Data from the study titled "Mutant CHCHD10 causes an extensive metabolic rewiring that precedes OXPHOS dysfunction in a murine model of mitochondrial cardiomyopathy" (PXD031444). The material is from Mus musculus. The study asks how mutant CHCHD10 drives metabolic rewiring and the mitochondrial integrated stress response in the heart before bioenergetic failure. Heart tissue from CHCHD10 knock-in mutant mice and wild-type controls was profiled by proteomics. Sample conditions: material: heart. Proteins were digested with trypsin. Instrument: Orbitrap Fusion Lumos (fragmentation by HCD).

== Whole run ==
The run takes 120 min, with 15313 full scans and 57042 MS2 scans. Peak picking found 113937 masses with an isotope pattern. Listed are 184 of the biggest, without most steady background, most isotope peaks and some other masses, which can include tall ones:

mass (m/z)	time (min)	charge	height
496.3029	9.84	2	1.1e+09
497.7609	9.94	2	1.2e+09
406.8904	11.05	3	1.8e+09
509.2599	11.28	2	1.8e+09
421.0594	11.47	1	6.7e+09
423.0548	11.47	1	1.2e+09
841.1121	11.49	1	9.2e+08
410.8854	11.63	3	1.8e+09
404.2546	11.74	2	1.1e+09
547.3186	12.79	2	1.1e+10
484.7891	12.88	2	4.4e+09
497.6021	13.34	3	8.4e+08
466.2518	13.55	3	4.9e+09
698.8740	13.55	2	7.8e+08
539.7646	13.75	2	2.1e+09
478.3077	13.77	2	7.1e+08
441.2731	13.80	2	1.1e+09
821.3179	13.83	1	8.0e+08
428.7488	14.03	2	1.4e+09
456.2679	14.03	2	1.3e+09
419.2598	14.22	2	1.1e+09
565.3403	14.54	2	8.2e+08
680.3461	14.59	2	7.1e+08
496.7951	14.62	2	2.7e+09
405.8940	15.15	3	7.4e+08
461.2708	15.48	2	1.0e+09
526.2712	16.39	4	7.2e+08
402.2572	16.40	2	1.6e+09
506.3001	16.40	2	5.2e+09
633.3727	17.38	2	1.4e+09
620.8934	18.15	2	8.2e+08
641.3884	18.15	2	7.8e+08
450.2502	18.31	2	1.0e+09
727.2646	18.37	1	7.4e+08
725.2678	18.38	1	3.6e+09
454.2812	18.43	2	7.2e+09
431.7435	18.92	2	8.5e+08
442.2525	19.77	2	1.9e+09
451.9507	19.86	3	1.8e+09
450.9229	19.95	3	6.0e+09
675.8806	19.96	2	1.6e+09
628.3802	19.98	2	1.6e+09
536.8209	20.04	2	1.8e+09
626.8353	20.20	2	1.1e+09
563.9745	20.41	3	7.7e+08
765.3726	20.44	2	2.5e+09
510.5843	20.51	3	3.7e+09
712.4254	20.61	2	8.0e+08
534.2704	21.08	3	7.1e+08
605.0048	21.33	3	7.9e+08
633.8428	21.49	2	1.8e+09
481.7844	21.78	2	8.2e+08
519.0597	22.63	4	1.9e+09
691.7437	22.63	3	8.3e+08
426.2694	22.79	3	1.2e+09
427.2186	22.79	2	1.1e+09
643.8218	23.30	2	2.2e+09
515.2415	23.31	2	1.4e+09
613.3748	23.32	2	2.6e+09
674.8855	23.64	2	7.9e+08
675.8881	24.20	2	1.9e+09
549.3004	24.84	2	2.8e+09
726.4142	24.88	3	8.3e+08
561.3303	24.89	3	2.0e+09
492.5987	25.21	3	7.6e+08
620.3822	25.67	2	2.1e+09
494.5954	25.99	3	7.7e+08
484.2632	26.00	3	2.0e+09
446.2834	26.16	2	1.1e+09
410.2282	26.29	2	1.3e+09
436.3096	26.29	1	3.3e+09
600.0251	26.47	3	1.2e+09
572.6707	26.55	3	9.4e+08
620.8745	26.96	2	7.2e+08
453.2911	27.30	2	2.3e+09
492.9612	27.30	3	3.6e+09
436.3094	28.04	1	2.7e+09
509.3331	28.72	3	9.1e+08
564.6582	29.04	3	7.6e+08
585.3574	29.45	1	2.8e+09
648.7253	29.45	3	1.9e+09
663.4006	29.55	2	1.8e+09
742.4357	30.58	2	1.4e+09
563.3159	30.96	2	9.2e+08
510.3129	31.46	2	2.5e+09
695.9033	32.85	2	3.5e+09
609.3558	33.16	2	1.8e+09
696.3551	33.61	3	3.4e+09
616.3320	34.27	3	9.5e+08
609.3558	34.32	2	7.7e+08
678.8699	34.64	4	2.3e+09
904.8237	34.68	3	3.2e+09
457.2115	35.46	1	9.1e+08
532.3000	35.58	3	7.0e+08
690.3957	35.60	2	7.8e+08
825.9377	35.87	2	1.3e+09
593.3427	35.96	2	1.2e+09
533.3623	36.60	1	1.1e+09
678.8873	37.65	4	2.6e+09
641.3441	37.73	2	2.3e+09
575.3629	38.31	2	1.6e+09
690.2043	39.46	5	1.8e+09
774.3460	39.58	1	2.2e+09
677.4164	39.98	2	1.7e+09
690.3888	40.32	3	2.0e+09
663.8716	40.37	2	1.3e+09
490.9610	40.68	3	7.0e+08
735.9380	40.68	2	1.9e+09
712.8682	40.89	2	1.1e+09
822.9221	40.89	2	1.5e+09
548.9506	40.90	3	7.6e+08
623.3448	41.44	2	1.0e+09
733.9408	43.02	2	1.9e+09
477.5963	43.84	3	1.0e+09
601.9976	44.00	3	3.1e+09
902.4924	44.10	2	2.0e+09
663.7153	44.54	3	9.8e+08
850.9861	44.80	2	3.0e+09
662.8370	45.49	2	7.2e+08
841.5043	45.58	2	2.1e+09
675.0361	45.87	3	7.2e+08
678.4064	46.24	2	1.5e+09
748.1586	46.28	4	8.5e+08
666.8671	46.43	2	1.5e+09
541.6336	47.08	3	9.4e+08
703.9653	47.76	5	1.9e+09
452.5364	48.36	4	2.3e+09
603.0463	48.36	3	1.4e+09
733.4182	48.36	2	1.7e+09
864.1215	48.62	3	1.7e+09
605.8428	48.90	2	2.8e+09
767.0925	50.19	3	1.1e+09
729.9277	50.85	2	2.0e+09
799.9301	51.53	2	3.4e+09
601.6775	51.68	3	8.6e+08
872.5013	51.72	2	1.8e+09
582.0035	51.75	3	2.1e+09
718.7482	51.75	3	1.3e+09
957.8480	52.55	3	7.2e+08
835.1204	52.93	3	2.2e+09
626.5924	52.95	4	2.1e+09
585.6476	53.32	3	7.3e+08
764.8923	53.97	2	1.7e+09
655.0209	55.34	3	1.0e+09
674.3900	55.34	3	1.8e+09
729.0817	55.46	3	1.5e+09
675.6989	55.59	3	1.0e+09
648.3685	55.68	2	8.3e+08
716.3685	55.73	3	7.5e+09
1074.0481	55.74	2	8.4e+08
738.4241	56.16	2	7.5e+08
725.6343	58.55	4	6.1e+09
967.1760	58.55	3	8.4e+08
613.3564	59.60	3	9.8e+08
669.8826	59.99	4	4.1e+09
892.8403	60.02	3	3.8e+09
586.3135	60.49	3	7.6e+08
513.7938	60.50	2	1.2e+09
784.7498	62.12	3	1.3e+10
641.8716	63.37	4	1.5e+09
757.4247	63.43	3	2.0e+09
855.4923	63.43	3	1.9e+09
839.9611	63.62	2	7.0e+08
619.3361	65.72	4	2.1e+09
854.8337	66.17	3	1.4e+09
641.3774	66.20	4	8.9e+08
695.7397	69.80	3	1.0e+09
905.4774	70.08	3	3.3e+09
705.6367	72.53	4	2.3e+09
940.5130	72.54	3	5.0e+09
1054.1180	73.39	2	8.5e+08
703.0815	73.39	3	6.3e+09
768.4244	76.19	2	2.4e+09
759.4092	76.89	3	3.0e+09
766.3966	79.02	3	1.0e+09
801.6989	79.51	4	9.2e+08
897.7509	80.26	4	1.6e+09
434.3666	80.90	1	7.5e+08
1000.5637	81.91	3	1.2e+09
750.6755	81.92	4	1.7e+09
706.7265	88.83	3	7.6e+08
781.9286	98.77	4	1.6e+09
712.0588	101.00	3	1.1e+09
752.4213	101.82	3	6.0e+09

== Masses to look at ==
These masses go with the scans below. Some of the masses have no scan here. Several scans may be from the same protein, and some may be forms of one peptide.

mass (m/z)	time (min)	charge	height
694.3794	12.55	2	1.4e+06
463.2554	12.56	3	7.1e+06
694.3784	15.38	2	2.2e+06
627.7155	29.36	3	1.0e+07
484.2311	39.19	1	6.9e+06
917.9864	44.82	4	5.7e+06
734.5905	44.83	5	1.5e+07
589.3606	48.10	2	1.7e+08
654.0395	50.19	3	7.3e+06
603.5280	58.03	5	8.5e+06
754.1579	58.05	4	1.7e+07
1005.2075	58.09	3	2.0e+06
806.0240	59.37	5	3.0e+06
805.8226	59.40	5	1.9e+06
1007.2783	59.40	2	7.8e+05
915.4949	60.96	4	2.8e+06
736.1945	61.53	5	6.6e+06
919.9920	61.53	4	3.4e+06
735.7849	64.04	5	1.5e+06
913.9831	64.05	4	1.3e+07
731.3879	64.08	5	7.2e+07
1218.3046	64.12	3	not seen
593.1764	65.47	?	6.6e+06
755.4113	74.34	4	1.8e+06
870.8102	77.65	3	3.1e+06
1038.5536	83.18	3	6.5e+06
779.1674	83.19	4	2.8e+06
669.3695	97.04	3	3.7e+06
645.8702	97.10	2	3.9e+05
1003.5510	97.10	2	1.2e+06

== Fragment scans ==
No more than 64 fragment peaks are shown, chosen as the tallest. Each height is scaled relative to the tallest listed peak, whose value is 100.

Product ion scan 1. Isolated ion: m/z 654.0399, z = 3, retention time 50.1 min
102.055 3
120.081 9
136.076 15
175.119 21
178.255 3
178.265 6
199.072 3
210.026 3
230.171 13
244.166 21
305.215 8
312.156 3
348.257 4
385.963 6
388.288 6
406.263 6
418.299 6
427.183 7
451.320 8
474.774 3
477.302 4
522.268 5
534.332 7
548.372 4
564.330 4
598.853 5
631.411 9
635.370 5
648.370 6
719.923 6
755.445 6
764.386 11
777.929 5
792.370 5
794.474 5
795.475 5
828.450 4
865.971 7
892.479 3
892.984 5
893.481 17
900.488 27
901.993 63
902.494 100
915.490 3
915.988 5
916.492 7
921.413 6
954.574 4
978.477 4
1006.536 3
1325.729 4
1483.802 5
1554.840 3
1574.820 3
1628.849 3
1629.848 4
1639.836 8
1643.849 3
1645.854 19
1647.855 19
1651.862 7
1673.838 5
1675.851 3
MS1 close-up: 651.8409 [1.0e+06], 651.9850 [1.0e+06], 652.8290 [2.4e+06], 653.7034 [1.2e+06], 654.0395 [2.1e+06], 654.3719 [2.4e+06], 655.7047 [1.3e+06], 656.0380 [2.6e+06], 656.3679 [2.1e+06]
Peptide candidates:
* [TMTpro]-TASAEEIK[TMTpro]AFER (0.99)
Ions assigned: immonium E at 102.06; immonium F at 120.08; y1 at 175.12; whole tag at 305.22; b1 at 406.26; b2 at 477.30; y4 at 522.27; y6^2+ at 534.33; b3 at 564.33; y7^2+ at 598.85; b4 at 635.37; precursor-NH3^3+ at 648.37; b8^2+ at 719.92; b9^2+ at 755.45; y11^2+ at 777.93; y5 at 954.57; b7 at 1006.54; y8 at 1325.73; y10 at 1483.80; y11 at 1554.84

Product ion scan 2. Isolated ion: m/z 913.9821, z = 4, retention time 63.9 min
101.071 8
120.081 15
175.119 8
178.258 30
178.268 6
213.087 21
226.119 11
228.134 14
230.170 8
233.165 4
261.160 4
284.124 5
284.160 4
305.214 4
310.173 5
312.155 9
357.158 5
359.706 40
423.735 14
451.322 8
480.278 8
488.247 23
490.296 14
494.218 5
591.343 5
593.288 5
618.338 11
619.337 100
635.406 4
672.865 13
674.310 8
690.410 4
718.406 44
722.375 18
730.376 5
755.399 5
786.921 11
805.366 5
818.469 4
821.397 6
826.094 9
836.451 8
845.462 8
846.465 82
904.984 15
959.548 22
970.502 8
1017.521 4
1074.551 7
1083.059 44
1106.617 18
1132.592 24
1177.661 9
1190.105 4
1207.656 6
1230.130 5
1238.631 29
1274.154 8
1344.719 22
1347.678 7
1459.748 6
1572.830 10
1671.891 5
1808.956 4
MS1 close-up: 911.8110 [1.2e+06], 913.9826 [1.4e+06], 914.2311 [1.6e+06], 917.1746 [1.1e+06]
Peptide candidates:
* [TMTpro]-GGAEVQIFAPDVPQMHVIDHTK[TMTpro]GEPSER (0.99)
Ions assigned: immonium Q at 101.07; immonium F at 120.08; y1 at 175.12; PD internal at 213.09; PQ internal at 226.12; VQ internal at 228.13; IF-CO internal at 233.17; IF internal at 261.16; APD internal at 284.12; whole tag at 305.21; PDV internal at 312.16; PQM internal at 357.16; y4 at 488.25; b3 at 490.30; PQMH internal at 494.22; a4 at 591.34; PQMHV internal at 593.29; b4 at 619.34; y9^2+ at 672.87; y6 at 674.31; a5 at 690.41; b5 at 718.41; y16^3+ at 722.38; y10^2+ at 730.38; y17^3+ at 755.40; y11^2+ at 786.92; a6 at 818.47; y19^3+ at 826.09; y12^2+ at 836.45; b6 at 846.47; y13^2+ at 904.98; b7 at 959.55; y14^2+ at 970.50; y16-NH3^2+ at 1074.55; y16^2+ at 1083.06; b8 at 1106.62; y17^2+ at 1132.59; b9 at 1177.66; y18^2+ at 1190.11; y8 at 1207.66; y19-NH3^2+ at 1230.13; y19^2+ at 1238.63; b21^2+ at 1274.15; y9 at 1344.72; y21^2+ at 1347.68; y10 at 1459.75; y11 at 1572.83; y12 at 1671.89; y13 at 1808.96

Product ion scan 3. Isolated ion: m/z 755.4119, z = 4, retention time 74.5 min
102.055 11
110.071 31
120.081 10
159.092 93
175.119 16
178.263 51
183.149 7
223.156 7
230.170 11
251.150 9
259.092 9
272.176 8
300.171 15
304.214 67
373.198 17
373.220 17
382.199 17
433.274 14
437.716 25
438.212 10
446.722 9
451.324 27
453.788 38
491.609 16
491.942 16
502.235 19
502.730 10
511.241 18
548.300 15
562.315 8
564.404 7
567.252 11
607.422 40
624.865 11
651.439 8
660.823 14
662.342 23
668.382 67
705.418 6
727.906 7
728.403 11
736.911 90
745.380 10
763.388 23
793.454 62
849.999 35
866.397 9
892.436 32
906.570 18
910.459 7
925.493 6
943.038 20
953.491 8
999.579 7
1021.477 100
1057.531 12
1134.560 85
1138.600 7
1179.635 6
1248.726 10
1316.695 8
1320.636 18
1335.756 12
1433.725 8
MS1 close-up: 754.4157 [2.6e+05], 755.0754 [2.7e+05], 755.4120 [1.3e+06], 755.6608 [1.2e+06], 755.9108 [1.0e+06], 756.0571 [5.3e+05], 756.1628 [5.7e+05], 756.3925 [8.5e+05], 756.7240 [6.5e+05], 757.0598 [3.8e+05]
Peptide candidates:
* [TMTpro]-QDNTEELWLLHSNIDAIDK[TMTpro]R (0.99)
Ions assigned: immonium E at 102.06; immonium H at 110.07; immonium W at 159.09; y1 at 175.12; LH-CO internal at 223.16; LH internal at 251.15; EE internal at 259.09; LW-CO internal at 272.18; LW internal at 300.17; y2^2+ at 304.21; b1 at 433.27; y5^2+ at 453.79; y10^3+ at 491.61; y10^3+ M+1 at 491.94; b2 at 548.30; y2 at 607.42; y8^2+ at 624.87; b3 at 662.34; y9^2+ at 668.38; y3-NH3 at 705.42; y10-H2O^2+ at 727.91; y10-NH3^2+ at 728.40; y10^2+ at 736.91; b4-H2O at 745.38; b4 at 763.39; y11^2+ at 793.45; y12^2+ at 850.00; b5 at 892.44; y5 at 906.57; y13^2+ at 943.04; y14^2+ at 999.58; b6 at 1021.48; b7 at 1134.56; y8 at 1248.73; b8 at 1320.64; y9 at 1335.76; b9 at 1433.73

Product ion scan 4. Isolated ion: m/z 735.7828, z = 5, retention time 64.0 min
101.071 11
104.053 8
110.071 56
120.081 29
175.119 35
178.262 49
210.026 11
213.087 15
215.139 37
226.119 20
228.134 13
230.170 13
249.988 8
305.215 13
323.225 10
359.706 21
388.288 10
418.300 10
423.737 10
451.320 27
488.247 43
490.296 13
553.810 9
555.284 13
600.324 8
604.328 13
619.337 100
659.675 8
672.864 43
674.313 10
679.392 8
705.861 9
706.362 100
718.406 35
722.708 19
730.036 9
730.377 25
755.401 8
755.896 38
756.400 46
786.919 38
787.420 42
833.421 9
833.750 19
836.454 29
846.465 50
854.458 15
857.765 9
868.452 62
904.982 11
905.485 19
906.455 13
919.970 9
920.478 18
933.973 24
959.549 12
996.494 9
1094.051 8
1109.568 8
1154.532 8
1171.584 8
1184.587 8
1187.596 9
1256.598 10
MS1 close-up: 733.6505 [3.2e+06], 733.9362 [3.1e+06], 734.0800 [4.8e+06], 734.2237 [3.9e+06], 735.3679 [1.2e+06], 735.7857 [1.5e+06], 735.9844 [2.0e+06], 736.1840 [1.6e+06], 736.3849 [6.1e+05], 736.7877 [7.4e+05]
Compared with scan 2, this peptide measures about 21.98 Da heavier. Recurring here: that scan's y4, y6, y9^2+, y10^2+, y11^2+, y12^2+, y13^2+ and y17^3+. Moved by the same mass, divided by the ion's charge: scan 2's y19^3+ to 833.42.
Peptide candidates:
* [TMTpro]-GGAEVQIFAPDVPQMHVIDHTK[TMTpro]GEPSER with a sodium ion in place of a proton (+21.982 Da) (unlocalised) (0.90)
Ions assigned: immonium Q at 101.07; immonium M at 104.05; immonium H at 110.07; immonium F at 120.08; y1 at 175.12; PQ internal at 226.12; VQ internal at 228.13; whole tag at 305.22; y4 at 488.25; b3 at 490.30; y7^2+ at 553.81; y8^2+ at 604.33; b4 at 619.34; y9^2+ at 672.86; y6 at 674.31; b5 at 718.41; y10^2+ at 730.38; y17^3+ at 755.40; y11^2+ at 786.92; y11^2+ M+1 at 787.42; y19^3+ at 833.42; y19^3+ M+1 at 833.75; y12^2+ at 836.45; b6 at 846.47; y13^2+ at 904.98; y13^2+ M+1 at 905.49; b7 at 959.55

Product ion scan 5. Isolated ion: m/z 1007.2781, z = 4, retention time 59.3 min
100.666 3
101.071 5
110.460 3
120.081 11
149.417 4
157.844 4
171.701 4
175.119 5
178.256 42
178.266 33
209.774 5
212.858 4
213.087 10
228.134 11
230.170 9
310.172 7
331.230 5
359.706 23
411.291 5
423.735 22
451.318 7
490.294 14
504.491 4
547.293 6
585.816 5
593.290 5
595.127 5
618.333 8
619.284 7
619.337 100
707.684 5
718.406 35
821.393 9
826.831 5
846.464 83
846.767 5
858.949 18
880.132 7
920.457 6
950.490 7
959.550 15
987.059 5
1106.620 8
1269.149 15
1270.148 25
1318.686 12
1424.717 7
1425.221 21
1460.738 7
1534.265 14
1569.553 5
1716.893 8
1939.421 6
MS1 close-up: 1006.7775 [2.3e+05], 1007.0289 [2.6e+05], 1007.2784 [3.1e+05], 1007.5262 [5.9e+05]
Peptide candidates:
* [TMTpro]-GGAEVQIFAPDVPQMHVIDHTK[TMTpro]GEPSERESR isolated at M+1 (0.90)
Ions assigned: immonium Q at 101.07; immonium F at 120.08; y1 at 175.12; PD internal at 213.09; VQ internal at 228.13; b3 at 490.29; y4 at 547.29; PQMHV internal at 593.29; b4 at 619.34; b5 at 718.41; b6 at 846.46; y12^2+ at 858.95; b7 at 959.55; b8 at 1106.62; y19^2+ at 1269.15; y20^2+ at 1318.69; y22^2+ at 1424.72; y22^2+ M+1 at 1425.22; y12 at 1716.89

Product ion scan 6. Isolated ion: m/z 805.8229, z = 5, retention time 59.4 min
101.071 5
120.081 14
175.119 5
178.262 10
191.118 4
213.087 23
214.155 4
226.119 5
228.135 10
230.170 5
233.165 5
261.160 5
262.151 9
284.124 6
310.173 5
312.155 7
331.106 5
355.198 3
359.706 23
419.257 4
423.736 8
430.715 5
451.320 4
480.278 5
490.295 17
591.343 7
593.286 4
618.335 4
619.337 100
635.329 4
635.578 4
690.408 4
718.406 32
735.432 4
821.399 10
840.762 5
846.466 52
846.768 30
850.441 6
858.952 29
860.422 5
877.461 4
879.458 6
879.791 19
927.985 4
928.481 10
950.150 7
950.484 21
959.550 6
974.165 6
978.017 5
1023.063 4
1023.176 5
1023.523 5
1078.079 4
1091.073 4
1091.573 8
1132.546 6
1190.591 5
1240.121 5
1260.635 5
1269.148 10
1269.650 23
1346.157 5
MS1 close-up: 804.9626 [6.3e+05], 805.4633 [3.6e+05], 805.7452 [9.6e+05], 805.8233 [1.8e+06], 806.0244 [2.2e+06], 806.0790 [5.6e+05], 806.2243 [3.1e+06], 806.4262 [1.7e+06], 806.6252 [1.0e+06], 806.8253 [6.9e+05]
Relative to scan 2, the neutral mass is about 372.18 Da heavier. Shared peaks include that scan's b3, b4, b5, b6, b7 and y1. Shifted by that mass, divided by the ion's charge: scan 2's y4 to 860.42 (y7 here), y9^2+ to 858.95 (y12^2+ here), y13^2+ to 1091.07 (y16^2+ here), y16^2+ to 1269.15 (y19^2+ here), y17^3+ to 879.46 (y20^3+ here).
Peptide candidates:
* [TMTpro]-GGAEVQIFAPDVPQMHVIDHTK[TMTpro]GEPSERESR (0.99)
Ions assigned: immonium Q at 101.07; immonium F at 120.08; y1 at 175.12; PD internal at 213.09; y5^3+ at 226.12; VQ internal at 228.14; IF-CO internal at 233.17; IF internal at 261.16; y2 at 262.15; APD internal at 284.12; PDV internal at 312.16; b2 at 419.26; y7^2+ at 430.72; b3 at 490.30; a4 at 591.34; PQMHV internal at 593.29; b4 at 619.34; a5 at 690.41; b5 at 718.41; b6 at 846.47; y12-NH3^2+ at 850.44; y12^2+ at 858.95; y7 at 860.42; y20^3+ at 879.46; y20^3+ M+1 at 879.79; y22^3+ at 950.15; y22^3+ M+1 at 950.48; b7 at 959.55; y16^2+ at 1091.07; y16^2+ M+1 at 1091.57; y19-NH3^2+ at 1260.64; y19^2+ at 1269.15; y19^2+ M+1 at 1269.65

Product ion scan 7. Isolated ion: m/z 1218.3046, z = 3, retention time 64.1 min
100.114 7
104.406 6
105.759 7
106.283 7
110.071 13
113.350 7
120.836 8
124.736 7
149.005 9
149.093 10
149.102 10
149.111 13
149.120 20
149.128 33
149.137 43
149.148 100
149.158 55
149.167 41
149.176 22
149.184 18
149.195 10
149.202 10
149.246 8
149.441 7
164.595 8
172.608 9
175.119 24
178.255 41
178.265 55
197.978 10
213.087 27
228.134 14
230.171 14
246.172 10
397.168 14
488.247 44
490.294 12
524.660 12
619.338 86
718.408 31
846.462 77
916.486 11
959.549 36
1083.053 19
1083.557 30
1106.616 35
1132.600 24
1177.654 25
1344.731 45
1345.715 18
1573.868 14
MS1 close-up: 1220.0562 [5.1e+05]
The same neutral mass as scan 2, at another charge and at about the same time. The peaks in common include that scan's b7, b8, b9, y1, y4, y9, y16^2+ and y17^2+.
Peptide candidates:
* [TMTpro]-GGAEVQIFAPDVPQMHVIDHTK[TMTpro]GEPSER (0.90)
Ions assigned: immonium H at 110.07; y1 at 175.12; QMH internal at 397.17; y4 at 488.25; b3 at 490.29; b4 at 619.34; b5 at 718.41; b6 at 846.46; b7 at 959.55; y16^2+ at 1083.05; y16^2+ M+1 at 1083.56; b8 at 1106.62; y17^2+ at 1132.60; b9 at 1177.65; y9 at 1344.73

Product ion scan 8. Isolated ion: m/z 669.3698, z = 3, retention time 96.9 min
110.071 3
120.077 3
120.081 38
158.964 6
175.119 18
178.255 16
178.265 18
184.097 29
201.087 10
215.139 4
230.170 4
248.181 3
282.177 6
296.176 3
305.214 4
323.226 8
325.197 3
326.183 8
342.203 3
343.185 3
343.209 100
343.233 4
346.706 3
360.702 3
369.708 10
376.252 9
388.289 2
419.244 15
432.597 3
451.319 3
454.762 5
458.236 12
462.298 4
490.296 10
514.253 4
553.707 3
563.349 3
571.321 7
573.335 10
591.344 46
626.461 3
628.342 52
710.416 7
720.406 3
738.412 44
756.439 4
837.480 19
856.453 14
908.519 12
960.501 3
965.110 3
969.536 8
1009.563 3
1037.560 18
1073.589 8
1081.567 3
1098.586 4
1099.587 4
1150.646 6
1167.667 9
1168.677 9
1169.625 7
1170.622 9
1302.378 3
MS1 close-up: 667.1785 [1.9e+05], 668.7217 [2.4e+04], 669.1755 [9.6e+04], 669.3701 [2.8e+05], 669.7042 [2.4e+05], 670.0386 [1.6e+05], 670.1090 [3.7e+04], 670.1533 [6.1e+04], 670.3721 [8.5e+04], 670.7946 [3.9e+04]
Peptide candidates:
* [TMTpro]-ANTFVAELK[Succinyl]GLDPAR (0.90)
Ions assigned: immonium F at 120.08; y1 at 175.12; AE internal at 201.09; whole tag at 305.21; y3-H2O at 325.20; y3-NH3 at 326.18; LK[Succinyl] internal at 342.20; y3 at 343.21; b1 at 376.25; y4 at 458.24; a2 at 462.30; b2 at 490.30; K[Succinyl]GLD internal at 514.25; a3 at 563.35; y5 at 571.32; b3-H2O at 573.34; b3 at 591.34; y6 at 628.34; a4 at 710.42; b4-H2O at 720.41; b4 at 738.41; b5 at 837.48; y7 at 856.45; b6 at 908.52; y8 at 969.54; a7 at 1009.56; b7 at 1037.56; y9 at 1098.59; y9 M+1 at 1099.59; b8 at 1150.65; y10 at 1169.63; y10 M+1 at 1170.62

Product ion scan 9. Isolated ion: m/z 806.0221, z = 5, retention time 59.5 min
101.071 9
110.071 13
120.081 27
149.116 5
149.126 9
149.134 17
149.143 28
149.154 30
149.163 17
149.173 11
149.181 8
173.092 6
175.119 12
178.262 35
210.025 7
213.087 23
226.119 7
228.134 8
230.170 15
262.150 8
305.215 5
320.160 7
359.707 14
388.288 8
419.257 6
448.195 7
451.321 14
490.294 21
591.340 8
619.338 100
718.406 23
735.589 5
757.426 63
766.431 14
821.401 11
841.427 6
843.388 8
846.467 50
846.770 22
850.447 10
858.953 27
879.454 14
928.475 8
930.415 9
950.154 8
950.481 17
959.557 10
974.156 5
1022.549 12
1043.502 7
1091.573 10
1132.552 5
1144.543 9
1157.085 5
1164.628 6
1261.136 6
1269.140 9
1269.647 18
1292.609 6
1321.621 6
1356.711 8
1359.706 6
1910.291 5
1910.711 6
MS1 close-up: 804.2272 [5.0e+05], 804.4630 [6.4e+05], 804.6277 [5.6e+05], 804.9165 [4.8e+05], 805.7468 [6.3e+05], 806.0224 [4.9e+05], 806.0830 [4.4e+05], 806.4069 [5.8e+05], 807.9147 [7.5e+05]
Peptide candidates:
* [TMTpro]-GGAEVQIFAPDVPQMHVIDHTK[TMTpro]GEPSERESR isolated at M+1 (0.75)
* [TMTpro]-GGAEVQIFAPDVPQ[Deamidated]MHVIDHTK[TMTpro]GEPSERESR (0.10)
Ions assigned for the leading candidate: immonium Q at 101.07; immonium H at 110.07; immonium F at 120.08; y1 at 175.12; y5^3+ at 226.12; y2 at 262.15; whole tag at 305.22; b2 at 419.26; b3 at 490.29; a4 at 591.34; b4 at 619.34; b5 at 718.41; y7-NH3 at 843.39; b6 at 846.47; y12-NH3^2+ at 850.45; y12^2+ at 858.95; y20^3+ at 879.45; y22^3+ at 950.15; y22^3+ M+1 at 950.48; b7 at 959.56; y15^2+ at 1022.55; y19^2+ at 1269.14; y19^2+ M+1 at 1269.65

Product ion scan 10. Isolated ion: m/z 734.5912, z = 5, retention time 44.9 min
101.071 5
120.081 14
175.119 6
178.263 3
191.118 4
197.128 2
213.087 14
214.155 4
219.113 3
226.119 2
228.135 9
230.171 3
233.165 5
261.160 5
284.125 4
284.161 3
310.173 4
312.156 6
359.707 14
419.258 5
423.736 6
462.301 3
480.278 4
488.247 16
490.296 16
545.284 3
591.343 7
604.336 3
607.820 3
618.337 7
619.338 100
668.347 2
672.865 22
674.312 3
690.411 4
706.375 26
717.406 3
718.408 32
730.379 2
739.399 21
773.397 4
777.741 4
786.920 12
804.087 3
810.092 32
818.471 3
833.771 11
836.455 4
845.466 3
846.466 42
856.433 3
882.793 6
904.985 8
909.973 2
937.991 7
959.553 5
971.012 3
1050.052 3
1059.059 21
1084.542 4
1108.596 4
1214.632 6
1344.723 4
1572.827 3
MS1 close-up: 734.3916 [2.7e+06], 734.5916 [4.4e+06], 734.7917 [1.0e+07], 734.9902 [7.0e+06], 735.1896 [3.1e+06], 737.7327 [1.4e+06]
Relative to scan 2, the neutral mass is about 16.02 Da heavier. The peaks in common include scan 2's y6, y9, y9^2+, y10^2+, y11, y11^2+, y12^2+ and y13^2+.
Peptide candidates:
* [TMTpro]-GGAEVQIFAPDVPQM[Oxidation]HVIDHTK[TMTpro]GEPSER (0.90)
Ions assigned: immonium Q at 101.07; immonium F at 120.08; y1 at 175.12; FA-CO internal at 191.12; VP internal at 197.13; PD internal at 213.09; FA internal at 219.11; PQ internal at 226.12; VQ internal at 228.14; IF-CO internal at 233.17; IF internal at 261.16; APD internal at 284.13; PDV internal at 312.16; b2 at 419.26; a3 at 462.30; y4 at 488.25; b3 at 490.30; a4 at 591.34; y8^2+ at 604.34; b4 at 619.34; y9^2+ at 672.87; y6 at 674.31; a5 at 690.41; b5 at 718.41; y10^2+ at 730.38; y11^2+ at 786.92; a6 at 818.47; y12^2+ at 836.46; b6 at 846.47; y13^2+ at 904.99; b7 at 959.55; y9 at 1344.72; y11 at 1572.83

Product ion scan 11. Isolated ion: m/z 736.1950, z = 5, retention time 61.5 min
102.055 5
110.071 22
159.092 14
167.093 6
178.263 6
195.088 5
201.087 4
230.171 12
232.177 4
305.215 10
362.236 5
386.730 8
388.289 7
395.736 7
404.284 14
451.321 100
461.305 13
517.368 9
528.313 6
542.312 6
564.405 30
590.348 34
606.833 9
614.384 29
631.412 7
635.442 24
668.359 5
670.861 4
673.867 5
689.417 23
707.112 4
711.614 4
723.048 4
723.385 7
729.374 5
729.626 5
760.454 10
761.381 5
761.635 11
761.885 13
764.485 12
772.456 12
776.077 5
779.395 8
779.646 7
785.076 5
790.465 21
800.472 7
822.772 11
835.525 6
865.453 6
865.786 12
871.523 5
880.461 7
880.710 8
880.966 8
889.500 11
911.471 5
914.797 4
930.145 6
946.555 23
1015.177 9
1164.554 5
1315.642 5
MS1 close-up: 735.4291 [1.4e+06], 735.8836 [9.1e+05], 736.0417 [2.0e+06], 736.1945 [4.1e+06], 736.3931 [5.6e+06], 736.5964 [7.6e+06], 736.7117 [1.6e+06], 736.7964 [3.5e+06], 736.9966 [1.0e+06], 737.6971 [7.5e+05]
Peptide candidates:
* [TMTpro]-GVEVTVGHEQEEGGK[TMTpro]WPYAGTAEAIK[TMTpro] with a sodium ion in place of a proton (+21.982 Da); the site is not settled (0.90)
Ions assigned: immonium E at 102.06; immonium H at 110.07; immonium W at 159.09; GH-CO internal at 167.09; GH internal at 195.09; AE internal at 201.09; whole tag at 305.22; b1 at 362.24; y1 at 451.32; b2 at 461.31; b8^2+ at 542.31; y2 at 564.41; b3 at 590.35; b9^2+ at 606.83; y3 at 635.44; b10^2+ at 670.86; b4 at 689.42; b15^3+ at 723.05; b15^3+ M+1 at 723.39; y4 at 764.49; b5-H2O at 772.46; b16^3+ at 785.08; b5 at 790.47; y5 at 835.53; y18^3+ at 865.45; y18^3+ M+1 at 865.79; b6-H2O at 871.52; y20^3+ at 930.15; b7 at 946.56

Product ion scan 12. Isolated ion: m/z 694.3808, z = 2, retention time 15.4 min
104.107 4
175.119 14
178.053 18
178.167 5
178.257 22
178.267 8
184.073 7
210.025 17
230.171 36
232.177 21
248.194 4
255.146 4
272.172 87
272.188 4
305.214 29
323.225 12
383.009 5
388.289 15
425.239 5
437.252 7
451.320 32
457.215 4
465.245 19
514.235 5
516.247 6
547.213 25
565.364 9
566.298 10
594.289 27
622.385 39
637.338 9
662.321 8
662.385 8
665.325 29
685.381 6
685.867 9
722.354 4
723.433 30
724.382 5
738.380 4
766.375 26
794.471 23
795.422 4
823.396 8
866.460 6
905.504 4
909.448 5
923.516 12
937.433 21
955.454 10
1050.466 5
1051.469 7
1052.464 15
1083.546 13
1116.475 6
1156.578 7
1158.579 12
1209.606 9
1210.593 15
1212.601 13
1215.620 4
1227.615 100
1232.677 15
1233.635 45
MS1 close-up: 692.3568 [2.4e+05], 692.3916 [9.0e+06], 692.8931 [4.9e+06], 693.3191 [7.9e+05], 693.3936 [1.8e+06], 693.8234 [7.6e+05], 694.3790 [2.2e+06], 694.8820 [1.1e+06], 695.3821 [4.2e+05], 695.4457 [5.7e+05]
Peptide candidates:
* [TMTpro]-C[Carbamidomethyl]EATGNK[TMTpro] (0.99)
Ions assigned: whole tag at 305.21; a1 at 437.25; y1 at 451.32; b1 at 465.25; y2 at 565.36; a2 at 566.30; b2 at 594.29; y3 at 622.39; b3 at 665.33; precursor-NH3^2+ at 685.87; y4 at 723.43; a4 at 738.38; b4 at 766.38; y5 at 794.47; b5 at 823.40; y6-H2O at 905.50; a6 at 909.45; y6 at 923.52; b6 at 937.43

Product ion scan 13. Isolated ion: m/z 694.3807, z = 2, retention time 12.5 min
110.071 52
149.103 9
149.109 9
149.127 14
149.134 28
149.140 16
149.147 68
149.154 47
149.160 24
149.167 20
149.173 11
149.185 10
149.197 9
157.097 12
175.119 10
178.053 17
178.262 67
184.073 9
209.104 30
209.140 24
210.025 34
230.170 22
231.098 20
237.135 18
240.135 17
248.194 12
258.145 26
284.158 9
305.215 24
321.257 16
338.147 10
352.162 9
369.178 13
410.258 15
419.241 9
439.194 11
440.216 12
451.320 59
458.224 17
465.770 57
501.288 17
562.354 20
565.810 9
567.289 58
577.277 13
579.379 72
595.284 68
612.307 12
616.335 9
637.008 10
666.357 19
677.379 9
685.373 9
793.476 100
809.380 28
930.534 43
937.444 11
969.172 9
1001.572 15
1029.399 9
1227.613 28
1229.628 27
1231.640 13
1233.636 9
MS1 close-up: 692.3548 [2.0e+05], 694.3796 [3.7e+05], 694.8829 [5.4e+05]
Peptide candidates:
* GVTEAHVDQK[TMTpro] (0.99)
Ions assigned: immonium H at 110.07; b2 at 157.10; AH internal at 209.10; HV-CO internal at 209.14; TE internal at 231.10; HV internal at 237.14; b3-H2O at 240.14; b3 at 258.15; whole tag at 305.22; EAH internal at 338.15; HVD internal at 352.16; b4-H2O at 369.18; TEAH internal at 439.19; b5-H2O at 440.22; y1 at 451.32; b5 at 458.22; y5^2+ at 465.77; y6^2+ at 501.29; y2-NH3 at 562.35; y7^2+ at 565.81; a6 at 567.29; b6-H2O at 577.28; y2 at 579.38; b6 at 595.28; y8^2+ at 616.34; y3-NH3 at 677.38; precursor-H2O^2+ at 685.37; y4 at 793.48; b8 at 809.38; y5 at 930.53; b9 at 937.44; y6 at 1001.57

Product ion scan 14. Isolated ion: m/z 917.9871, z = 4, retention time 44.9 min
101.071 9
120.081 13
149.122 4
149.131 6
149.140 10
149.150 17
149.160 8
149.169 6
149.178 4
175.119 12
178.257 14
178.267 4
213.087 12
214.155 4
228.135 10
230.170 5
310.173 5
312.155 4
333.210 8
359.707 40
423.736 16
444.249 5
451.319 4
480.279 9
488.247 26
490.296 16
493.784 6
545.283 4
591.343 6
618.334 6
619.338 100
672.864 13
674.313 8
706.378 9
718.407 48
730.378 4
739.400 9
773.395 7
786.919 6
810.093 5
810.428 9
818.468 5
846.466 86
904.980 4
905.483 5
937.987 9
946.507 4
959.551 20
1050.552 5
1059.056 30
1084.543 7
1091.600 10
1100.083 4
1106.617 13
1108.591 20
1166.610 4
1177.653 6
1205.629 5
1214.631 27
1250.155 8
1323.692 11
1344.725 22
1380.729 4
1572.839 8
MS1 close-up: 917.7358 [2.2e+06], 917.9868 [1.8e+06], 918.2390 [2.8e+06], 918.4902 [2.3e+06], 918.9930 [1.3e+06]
The same neutral mass as scan 10, at another charge and at about the same time. Shared peaks include that scan's y4, y6, y9, y9^2+, y10^2+, y11, y11^2+ and y13^2+.
Peptide candidates:
* [TMTpro]-GGAEVQIFAPDVPQM[Oxidation]HVIDHTK[TMTpro]GEPSER (0.90)
Ions assigned: immonium Q at 101.07; immonium F at 120.08; y1 at 175.12; PD internal at 213.09; VQ internal at 228.14; PDV internal at 312.16; y4 at 488.25; b3 at 490.30; a4 at 591.34; b4 at 619.34; y9^2+ at 672.86; y6 at 674.31; b5 at 718.41; y10^2+ at 730.38; y11^2+ at 786.92; a6 at 818.47; b6 at 846.47; y13^2+ at 904.98; y13^2+ M+1 at 905.48; b7 at 959.55; b8 at 1106.62; b9 at 1177.65; y9 at 1344.73; y11 at 1572.84

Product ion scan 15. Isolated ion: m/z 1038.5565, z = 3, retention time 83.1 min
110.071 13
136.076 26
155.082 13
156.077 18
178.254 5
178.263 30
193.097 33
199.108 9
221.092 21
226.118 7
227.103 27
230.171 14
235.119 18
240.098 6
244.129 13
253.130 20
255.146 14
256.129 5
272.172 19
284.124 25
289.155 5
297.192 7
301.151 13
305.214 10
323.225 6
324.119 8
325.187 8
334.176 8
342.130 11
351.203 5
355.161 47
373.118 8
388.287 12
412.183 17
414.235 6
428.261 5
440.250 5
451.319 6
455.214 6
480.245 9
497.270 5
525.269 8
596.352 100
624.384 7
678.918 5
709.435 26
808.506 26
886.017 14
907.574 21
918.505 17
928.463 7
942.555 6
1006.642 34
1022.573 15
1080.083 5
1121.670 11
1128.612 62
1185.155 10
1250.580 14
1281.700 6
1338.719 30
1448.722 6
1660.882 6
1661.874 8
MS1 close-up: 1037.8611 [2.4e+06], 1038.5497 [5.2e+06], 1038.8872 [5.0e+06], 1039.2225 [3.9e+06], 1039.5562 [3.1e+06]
Peptide candidates:
* GYLGPEQLPDC[Carbamidomethyl]LK[TMTpro]GC[Carbamidomethyl]DVVVIPAGVPR (0.99)
Ions assigned: immonium Y at 136.08; GP internal at 155.08; a2 at 193.10; PE-CO internal at 199.11; b2 at 221.09; PAG internal at 226.12; PE internal at 227.10; y2-NH3 at 255.15; y2 at 272.17; GPE internal at 284.12; whole tag at 305.21; PAGV internal at 325.19; b3 at 334.18; PEQ internal at 355.16; PDC[Carbamidomethyl] internal at 373.12; GPEQ internal at 412.18; y4 at 428.26; y6 at 596.35; y7 at 709.44; y8 at 808.51; y14^2+ at 886.02; y9 at 907.57; PDC[Carbamidomethyl]LK[TMTpro] internal at 918.51; y15^2+ at 942.56; y10 at 1006.64; y16^2+ at 1022.57; y17^2+ at 1080.08; y11 at 1121.67; y18^2+ at 1128.61; y19^2+ at 1185.16; y12 at 1281.70; y13 at 1338.72

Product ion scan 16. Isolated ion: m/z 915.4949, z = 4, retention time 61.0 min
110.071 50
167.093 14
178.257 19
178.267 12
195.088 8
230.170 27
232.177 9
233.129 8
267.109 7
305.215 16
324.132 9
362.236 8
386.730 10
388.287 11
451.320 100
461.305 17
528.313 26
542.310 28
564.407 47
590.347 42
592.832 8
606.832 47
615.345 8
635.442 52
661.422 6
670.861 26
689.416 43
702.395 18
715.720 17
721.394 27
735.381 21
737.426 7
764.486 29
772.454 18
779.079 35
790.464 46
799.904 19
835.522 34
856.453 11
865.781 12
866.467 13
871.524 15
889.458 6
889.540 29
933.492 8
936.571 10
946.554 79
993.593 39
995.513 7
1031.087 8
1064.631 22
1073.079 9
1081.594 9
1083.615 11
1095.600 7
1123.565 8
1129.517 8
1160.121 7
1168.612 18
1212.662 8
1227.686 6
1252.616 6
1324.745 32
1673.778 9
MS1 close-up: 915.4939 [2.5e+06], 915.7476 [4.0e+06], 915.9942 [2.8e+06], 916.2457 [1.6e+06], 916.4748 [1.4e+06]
Relative to scan 11, the neutral mass is about 17.99 Da lighter. Shared peaks include scan 11's b8^2+, b9^2+, b10^2+, y1, y2, y3, y4 and y5. Moved by the same mass, divided by the ion's charge: scan 11's b16^3+ to 779.08.
Peptide candidates:
* [TMTpro]-GVEVTVGHEQEEGGK[TMTpro]W[Trp->Kynurenin]PYAGTAEAIK[TMTpro] (0.90)
Ions assigned: immonium H at 110.07; GH-CO internal at 167.09; GH internal at 195.09; HE internal at 267.11; whole tag at 305.22; GHE internal at 324.13; b1 at 362.24; y1 at 451.32; b2 at 461.31; b8^2+ at 542.31; y2 at 564.41; b3 at 590.35; b9^2+ at 606.83; y3 at 635.44; a4 at 661.42; b10^2+ at 670.86; b4 at 689.42; b15^3+ at 715.72; b11^2+ at 735.38; GGK[TMTpro]W[Trp->Kynurenin] internal at 737.43; y4 at 764.49; b5-H2O at 772.45; b16^3+ at 779.08; b5 at 790.46; b12^2+ at 799.90; y5 at 835.52; b18^3+ at 865.78; b6-H2O at 871.52; b19^3+ at 889.46; b6 at 889.54; y6 at 936.57; b7 at 946.55; y7 at 993.59; y14^2+ at 1031.09; y8 at 1064.63; b15^2+ at 1073.08; b8 at 1083.62; y15^2+ at 1095.60; y16^2+ at 1160.12; b9 at 1212.66; y9 at 1227.69; y10 at 1324.75

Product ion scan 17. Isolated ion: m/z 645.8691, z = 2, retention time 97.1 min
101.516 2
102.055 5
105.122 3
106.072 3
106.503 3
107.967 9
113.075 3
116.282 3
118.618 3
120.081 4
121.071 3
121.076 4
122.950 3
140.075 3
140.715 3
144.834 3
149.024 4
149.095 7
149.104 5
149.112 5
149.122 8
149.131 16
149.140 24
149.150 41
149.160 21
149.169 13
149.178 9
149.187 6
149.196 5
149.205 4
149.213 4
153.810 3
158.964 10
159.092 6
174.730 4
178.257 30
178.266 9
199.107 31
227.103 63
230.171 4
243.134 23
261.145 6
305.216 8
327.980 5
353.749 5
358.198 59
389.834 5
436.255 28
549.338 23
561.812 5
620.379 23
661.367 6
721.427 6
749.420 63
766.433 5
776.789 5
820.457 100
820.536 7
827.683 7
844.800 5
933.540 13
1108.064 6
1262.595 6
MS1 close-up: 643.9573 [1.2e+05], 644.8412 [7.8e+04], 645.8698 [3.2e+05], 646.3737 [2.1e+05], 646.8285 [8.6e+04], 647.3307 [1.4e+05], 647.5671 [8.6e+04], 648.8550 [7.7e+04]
Peptide candidates:
* [TMTpro]-MIAEAIPEL (0.99)
Ions assigned: immonium E at 102.06; PE-CO internal at 199.11; PE internal at 227.10; y2-H2O at 243.13; y2 at 261.15; whole tag at 305.22; y3 at 358.20; b1 at 436.26; b2 at 549.34; b3 at 620.38; a4 at 721.43; b4 at 749.42; b5 at 820.46; b6 at 933.54

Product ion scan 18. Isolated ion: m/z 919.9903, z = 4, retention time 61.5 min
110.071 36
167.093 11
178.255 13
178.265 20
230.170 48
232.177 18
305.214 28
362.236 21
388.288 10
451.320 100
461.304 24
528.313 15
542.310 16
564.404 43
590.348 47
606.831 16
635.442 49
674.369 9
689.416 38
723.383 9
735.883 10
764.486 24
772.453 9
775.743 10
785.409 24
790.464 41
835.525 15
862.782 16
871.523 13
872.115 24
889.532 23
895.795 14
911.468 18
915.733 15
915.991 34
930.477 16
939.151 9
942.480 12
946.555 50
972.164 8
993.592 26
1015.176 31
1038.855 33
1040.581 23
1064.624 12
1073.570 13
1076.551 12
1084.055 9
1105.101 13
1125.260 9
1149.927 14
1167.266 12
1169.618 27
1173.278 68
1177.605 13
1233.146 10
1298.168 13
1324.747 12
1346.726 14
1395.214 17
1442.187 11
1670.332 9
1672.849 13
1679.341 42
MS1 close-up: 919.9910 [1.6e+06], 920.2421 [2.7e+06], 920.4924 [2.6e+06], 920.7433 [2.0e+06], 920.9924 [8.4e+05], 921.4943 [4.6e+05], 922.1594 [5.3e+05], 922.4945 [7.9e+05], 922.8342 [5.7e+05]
The same neutral mass as scan 11, in a different charge state and at about the same time. A modification may sit on another residue here, which would move the fragments between the two sites. Shared peaks include scan 11's b7, b8^2+, b9^2+, y1, y2, y3, y4 and y5.
Peptide candidates:
* [TMTpro]-GVEVTVGHEQEEGGK[TMTpro]WPYAGTAEAIK[TMTpro] + a sodium ion in place of a proton (+21.982 Da) (site open) (0.90)
Ions assigned: immonium H at 110.07; whole tag at 305.21; b1 at 362.24; y1 at 451.32; b2 at 461.30; b8^2+ at 542.31; y2 at 564.40; b3 at 590.35; b9^2+ at 606.83; y3 at 635.44; b4 at 689.42; y4 at 764.49; b5-H2O at 772.45; b5 at 790.46; y5 at 835.53; b6-H2O at 871.52; b6 at 889.53; precursor-NH3^4+ at 915.73; precursor-NH3^4+ M+1 at 915.99; b7 at 946.56; y7 at 993.59; y8 at 1064.62; y17^2+ at 1233.15; b18-H2O^2+ at 1298.17; y10 at 1324.75

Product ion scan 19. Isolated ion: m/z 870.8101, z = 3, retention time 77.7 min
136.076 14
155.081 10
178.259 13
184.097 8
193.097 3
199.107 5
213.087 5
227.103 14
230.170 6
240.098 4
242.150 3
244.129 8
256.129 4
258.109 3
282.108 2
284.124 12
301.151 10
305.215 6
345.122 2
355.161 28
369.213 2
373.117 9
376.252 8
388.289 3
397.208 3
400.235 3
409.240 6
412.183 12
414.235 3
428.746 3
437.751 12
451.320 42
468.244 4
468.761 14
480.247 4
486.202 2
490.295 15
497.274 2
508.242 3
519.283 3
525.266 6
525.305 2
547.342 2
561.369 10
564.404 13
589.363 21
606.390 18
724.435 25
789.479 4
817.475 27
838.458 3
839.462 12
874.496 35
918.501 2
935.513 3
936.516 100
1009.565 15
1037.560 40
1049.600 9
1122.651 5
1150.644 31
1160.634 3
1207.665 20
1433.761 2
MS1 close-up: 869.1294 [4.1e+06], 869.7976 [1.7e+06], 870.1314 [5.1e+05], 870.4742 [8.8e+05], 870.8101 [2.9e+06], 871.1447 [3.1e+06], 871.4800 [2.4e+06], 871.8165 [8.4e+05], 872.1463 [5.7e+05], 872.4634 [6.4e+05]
Peptide candidates:
* [TMTpro]-ANVK[Succinyl]GYLGPEQLPDC[Carbamidomethyl]LK[TMTpro] (0.90)
Ions assigned: immonium Y at 136.08; GP internal at 155.08; PE-CO internal at 199.11; PD internal at 213.09; PE internal at 227.10; EQ-H2O internal at 240.10; QL internal at 242.15; EQ internal at 258.11; GPE internal at 284.12; whole tag at 305.22; PEQ internal at 355.16; PDC[Carbamidomethyl] internal at 373.12; b1 at 376.25; LGPE internal at 397.21; b4-H2O^2+ at 400.24; b4^2+ at 409.24; GPEQ internal at 412.18; b5-H2O^2+ at 428.75; b5^2+ at 437.75; y1 at 451.32; PEQL internal at 468.24; y5^2+ at 468.76; LPDC[Carbamidomethyl] internal at 486.20; b2 at 490.30; b6^2+ at 519.28; y6^2+ at 525.31; a3 at 561.37; y2 at 564.40; b3 at 589.36; y3 at 724.44; a4 at 789.48; b4 at 817.48; y4 at 839.46; b5 at 874.50; y5-H2O at 918.50; y5 at 936.52; a6 at 1009.57; b6 at 1037.56; y6 at 1049.60; a7 at 1122.65; b7 at 1150.64; y7-NH3 at 1160.63; b8 at 1207.67; b10 at 1433.76

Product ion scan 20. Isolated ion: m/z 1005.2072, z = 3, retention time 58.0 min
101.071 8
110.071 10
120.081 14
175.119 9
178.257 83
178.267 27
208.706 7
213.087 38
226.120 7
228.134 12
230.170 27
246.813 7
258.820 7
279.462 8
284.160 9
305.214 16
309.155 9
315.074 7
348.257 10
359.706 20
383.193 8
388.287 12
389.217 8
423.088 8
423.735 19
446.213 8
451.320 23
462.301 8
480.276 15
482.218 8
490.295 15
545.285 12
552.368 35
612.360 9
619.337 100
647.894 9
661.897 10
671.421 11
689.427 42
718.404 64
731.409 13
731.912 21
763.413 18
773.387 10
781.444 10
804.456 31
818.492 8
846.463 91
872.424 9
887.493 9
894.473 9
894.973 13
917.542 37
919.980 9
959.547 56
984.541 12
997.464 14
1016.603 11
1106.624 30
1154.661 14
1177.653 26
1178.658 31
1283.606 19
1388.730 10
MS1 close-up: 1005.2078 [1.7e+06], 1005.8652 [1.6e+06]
Against scan 14, this peptide measures about 655.32 Da lighter. Shared peaks include that scan's b3, b4, b5, b6, b7, b8 and b9.
Peptide candidates:
* [TMTpro]-GGAEVQIFAPDVPQM[Oxidation]HVIDHTK[TMTpro] (0.99)
Ions assigned: immonium Q at 101.07; immonium H at 110.07; immonium F at 120.08; PD internal at 213.09; PQ internal at 226.12; VQ internal at 228.13; whole tag at 305.21; APDV internal at 383.19; QIF internal at 389.22; y1 at 451.32; a3 at 462.30; b3 at 490.30; y2 at 552.37; b4 at 619.34; y3-H2O at 671.42; y3 at 689.43; b5 at 718.40; y10-CH4SO^2+ at 731.41; y10-CH4SO^2+ M+1 at 731.91; y10^2+ at 763.41; y4 at 804.46; b6 at 846.46; y5 at 917.54; b7 at 959.55; y6 at 1016.60; b8 at 1106.62; b9 at 1177.65; b9 M+1 at 1178.66

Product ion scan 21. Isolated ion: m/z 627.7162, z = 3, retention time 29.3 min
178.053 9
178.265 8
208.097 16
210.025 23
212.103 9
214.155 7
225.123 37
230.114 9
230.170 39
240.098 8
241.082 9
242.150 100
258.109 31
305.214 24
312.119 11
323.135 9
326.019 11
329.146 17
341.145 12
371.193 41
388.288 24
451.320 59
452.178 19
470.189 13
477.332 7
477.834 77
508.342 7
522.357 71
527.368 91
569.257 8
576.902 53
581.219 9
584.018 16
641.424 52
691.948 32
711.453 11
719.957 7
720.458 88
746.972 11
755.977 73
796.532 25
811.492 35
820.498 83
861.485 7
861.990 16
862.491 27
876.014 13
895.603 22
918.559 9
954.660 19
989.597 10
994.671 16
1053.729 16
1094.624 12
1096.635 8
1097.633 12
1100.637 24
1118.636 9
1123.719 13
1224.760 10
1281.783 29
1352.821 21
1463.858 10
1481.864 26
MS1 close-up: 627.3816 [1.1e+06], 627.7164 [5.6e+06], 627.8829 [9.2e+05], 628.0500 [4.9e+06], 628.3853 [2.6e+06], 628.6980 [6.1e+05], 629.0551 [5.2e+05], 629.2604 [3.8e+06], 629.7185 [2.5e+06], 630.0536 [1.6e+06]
Peptide candidates:
* IQEAGTEVVK[TMTpro]AK[TMTpro] (0.99)
Ions assigned: AGT-H2O internal at 212.10; a2 at 214.16; b2-NH3 at 225.12; AGT internal at 230.11; QE-H2O internal at 240.10; b2 at 242.15; QE internal at 258.11; whole tag at 305.21; QEA internal at 329.15; b3 at 371.19; y1 at 451.32; y3^2+ at 477.83; y2 at 522.36; y4^2+ at 527.37; y5^2+ at 576.90; y6^2+ at 641.42; y7^2+ at 691.95; y8-H2O^2+ at 711.45; y8^2+ at 720.46; y9-H2O^2+ at 746.97; y9^2+ at 755.98; y10-H2O^2+ at 811.49; y10^2+ at 820.50; y11-NH3^2+ at 876.01; y3 at 954.66; y4 at 1053.73

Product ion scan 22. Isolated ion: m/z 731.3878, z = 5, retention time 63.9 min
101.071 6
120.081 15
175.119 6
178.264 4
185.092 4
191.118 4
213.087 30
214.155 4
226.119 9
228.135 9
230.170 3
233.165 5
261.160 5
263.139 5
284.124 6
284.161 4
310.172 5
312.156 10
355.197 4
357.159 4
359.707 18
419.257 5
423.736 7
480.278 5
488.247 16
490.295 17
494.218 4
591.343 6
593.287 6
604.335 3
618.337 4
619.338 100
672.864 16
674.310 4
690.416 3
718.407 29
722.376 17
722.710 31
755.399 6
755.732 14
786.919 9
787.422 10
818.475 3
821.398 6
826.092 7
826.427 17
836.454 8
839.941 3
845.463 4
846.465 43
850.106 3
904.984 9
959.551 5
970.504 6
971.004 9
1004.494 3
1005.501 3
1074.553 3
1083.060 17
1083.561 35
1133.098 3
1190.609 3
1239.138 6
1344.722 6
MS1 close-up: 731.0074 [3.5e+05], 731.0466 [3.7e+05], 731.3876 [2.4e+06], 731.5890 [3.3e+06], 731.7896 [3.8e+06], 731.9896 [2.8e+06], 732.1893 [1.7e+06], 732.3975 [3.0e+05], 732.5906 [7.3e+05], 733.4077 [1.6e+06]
Same neutral mass as scan 2, at another charge and at about the same time. The peaks in common include scan 2's y11^2+, y12^2+, y13^2+, y14^2+, y16^2+, y16^3+, y17^3+ and y19^3+.
Peptide candidates:
* [TMTpro]-GGAEVQIFAPDVPQMHVIDHTK[TMTpro]GEPSER (0.99)
Ions assigned: immonium Q at 101.07; immonium F at 120.08; y1 at 175.12; PS internal at 185.09; PD internal at 213.09; PQ internal at 226.12; VQ internal at 228.14; IF-CO internal at 233.17; IF internal at 261.16; APD internal at 284.12; PDV internal at 312.16; PQM internal at 357.16; b2 at 419.26; y4 at 488.25; b3 at 490.30; PQMH internal at 494.22; a4 at 591.34; PQMHV internal at 593.29; y8^2+ at 604.34; b4 at 619.34; y9^2+ at 672.86; y6 at 674.31; a5 at 690.42; b5 at 718.41; y16^3+ at 722.38; y16^3+ M+1 at 722.71; y17^3+ at 755.40; y17^3+ M+1 at 755.73; y11^2+ at 786.92; y11^2+ M+1 at 787.42; a6 at 818.48; y19^3+ at 826.09; y19^3+ M+1 at 826.43; y12^2+ at 836.45; b6 at 846.47; y13^2+ at 904.98; b7 at 959.55; y14^2+ at 970.50; y14^2+ M+1 at 971.00; y16-NH3^2+ at 1074.55; y16^2+ at 1083.06; y16^2+ M+1 at 1083.56; y9 at 1344.72

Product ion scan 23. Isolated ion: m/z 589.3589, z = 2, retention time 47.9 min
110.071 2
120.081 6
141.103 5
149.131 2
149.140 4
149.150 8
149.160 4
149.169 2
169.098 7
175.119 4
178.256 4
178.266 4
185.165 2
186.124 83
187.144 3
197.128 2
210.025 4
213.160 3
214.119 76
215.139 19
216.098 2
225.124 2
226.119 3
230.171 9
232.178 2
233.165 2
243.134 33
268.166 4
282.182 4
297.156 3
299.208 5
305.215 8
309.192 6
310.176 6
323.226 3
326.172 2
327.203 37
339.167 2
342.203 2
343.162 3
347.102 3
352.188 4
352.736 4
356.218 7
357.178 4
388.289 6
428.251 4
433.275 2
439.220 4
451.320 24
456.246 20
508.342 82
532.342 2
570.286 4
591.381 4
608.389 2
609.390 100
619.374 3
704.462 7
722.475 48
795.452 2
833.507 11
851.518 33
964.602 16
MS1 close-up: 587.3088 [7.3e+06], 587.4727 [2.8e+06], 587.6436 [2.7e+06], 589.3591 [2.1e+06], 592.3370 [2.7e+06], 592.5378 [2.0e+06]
Peptide candidates:
* NVLELTGK[TMTpro] (0.99)
Ions assigned: VL-CO internal at 185.17; a2 at 186.12; LT-CO internal at 187.14; LT-H2O internal at 197.13; VL internal at 213.16; b2 at 214.12; LT internal at 215.14; LE-H2O internal at 225.12; LE internal at 243.13; a3 at 299.21; whole tag at 305.22; b3-H2O at 309.19; b3-NH3 at 310.18; b3 at 327.20; VLE internal at 342.20; y4-H2O^2+ at 352.74; LEL internal at 356.22; a4 at 428.25; b4-NH3 at 439.22; y1 at 451.32; b4 at 456.25; y2 at 508.34; y7^2+ at 532.34; y3-H2O at 591.38; y3 at 609.39; y4-H2O at 704.46; y4 at 722.48; y5-H2O at 833.51; y5 at 851.52; y6 at 964.60

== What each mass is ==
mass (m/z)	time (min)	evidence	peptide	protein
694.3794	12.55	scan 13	GVTEAHVDQK[TMTpro]	Gatd3
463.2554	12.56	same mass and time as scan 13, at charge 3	GVTEAHVDQK[TMTpro]	Gatd3
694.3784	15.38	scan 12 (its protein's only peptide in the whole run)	[TMTpro]-C[Carbamidomethyl]EATGNK[TMTpro]	Sorbs1 (rests on one peptide)
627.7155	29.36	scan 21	IQEAGTEVVK[TMTpro]AK[TMTpro]	Mdh2
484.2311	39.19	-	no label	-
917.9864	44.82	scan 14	[TMTpro]-GGAEVQIFAPDVPQM[Oxidation]HVIDHTK[TMTpro]GEPSER	Gatd3
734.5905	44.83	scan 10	[TMTpro]-GGAEVQIFAPDVPQM[Oxidation]HVIDHTK[TMTpro]GEPSER	Gatd3
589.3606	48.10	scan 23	NVLELTGK[TMTpro]	Gatd3
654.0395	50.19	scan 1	[TMTpro]-TASAEEIK[TMTpro]AFER	Plaa
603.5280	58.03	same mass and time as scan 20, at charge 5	[TMTpro]-GGAEVQIFAPDVPQM[Oxidation]HVIDHTK[TMTpro]	Gatd3
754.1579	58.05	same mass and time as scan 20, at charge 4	[TMTpro]-GGAEVQIFAPDVPQM[Oxidation]HVIDHTK[TMTpro]	Gatd3
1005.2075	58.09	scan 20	[TMTpro]-GGAEVQIFAPDVPQM[Oxidation]HVIDHTK[TMTpro]	Gatd3
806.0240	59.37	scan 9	[TMTpro]-GGAEVQIFAPDVPQMHVIDHTK[TMTpro]GEPSERESR isolated at M+1 (uncertain)	Gatd3
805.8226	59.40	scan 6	[TMTpro]-GGAEVQIFAPDVPQMHVIDHTK[TMTpro]GEPSERESR	Gatd3
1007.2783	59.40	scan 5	[TMTpro]-GGAEVQIFAPDVPQMHVIDHTK[TMTpro]GEPSERESR isolated at M+1	Gatd3
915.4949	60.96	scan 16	[TMTpro]-GVEVTVGHEQEEGGK[TMTpro]W[Trp->Kynurenin]PYAGTAEAIK[TMTpro]	Gatd3
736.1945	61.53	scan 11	[TMTpro]-GVEVTVGHEQEEGGK[TMTpro]WPYAGTAEAIK[TMTpro] plus a sodium ion in place of a proton (+21.982 Da), site not determined	Gatd3
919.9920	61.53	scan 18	[TMTpro]-GVEVTVGHEQEEGGK[TMTpro]WPYAGTAEAIK[TMTpro] plus a sodium ion in place of a proton (+21.982 Da), site not determined	Gatd3
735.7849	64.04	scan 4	[TMTpro]-GGAEVQIFAPDVPQMHVIDHTK[TMTpro]GEPSER, carrying a sodium ion in place of a proton (+21.982 Da) at an undetermined site	Gatd3
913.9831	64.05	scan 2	[TMTpro]-GGAEVQIFAPDVPQMHVIDHTK[TMTpro]GEPSER	Gatd3
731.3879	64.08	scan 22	[TMTpro]-GGAEVQIFAPDVPQMHVIDHTK[TMTpro]GEPSER	Gatd3
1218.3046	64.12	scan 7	[TMTpro]-GGAEVQIFAPDVPQMHVIDHTK[TMTpro]GEPSER	Gatd3
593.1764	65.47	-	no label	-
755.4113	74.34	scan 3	[TMTpro]-QDNTEELWLLHSNIDAIDK[TMTpro]R	Mtmr9
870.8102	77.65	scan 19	[TMTpro]-ANVK[Succinyl]GYLGPEQLPDC[Carbamidomethyl]LK[TMTpro]	Mdh2
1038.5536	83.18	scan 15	GYLGPEQLPDC[Carbamidomethyl]LK[TMTpro]GC[Carbamidomethyl]DVVVIPAGVPR	Mdh2
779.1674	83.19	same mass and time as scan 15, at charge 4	GYLGPEQLPDC[Carbamidomethyl]LK[TMTpro]GC[Carbamidomethyl]DVVVIPAGVPR	Mdh2
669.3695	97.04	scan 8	[TMTpro]-ANTFVAELK[Succinyl]GLDPAR	Mdh2
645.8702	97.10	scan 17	[TMTpro]-MIAEAIPEL	Mdh2
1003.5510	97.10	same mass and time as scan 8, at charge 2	[TMTpro]-ANTFVAELK[Succinyl]GLDPAR	Mdh2

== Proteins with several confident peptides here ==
- Scans 2, 4, 5, 6, 7, 9, 10, 11, 13, 14, 16, 18, 20, 22 and 23: 6 peptides of Glutamine amidotransferase-like class 1 domain-containing protein 3, mitochondrial (Gatd3, Q9D172). These scans cover residues 71-101, 187-212, 222-231 and 259-266 of its 266 residues.
- Scans 8, 15, 17, 19 and 21: 5 peptides of Malate dehydrogenase, mitochondrial (Mdh2, P08249). These scans cover residues 75-104, 177-191, 230-241 and 315-323 of its 338 residues.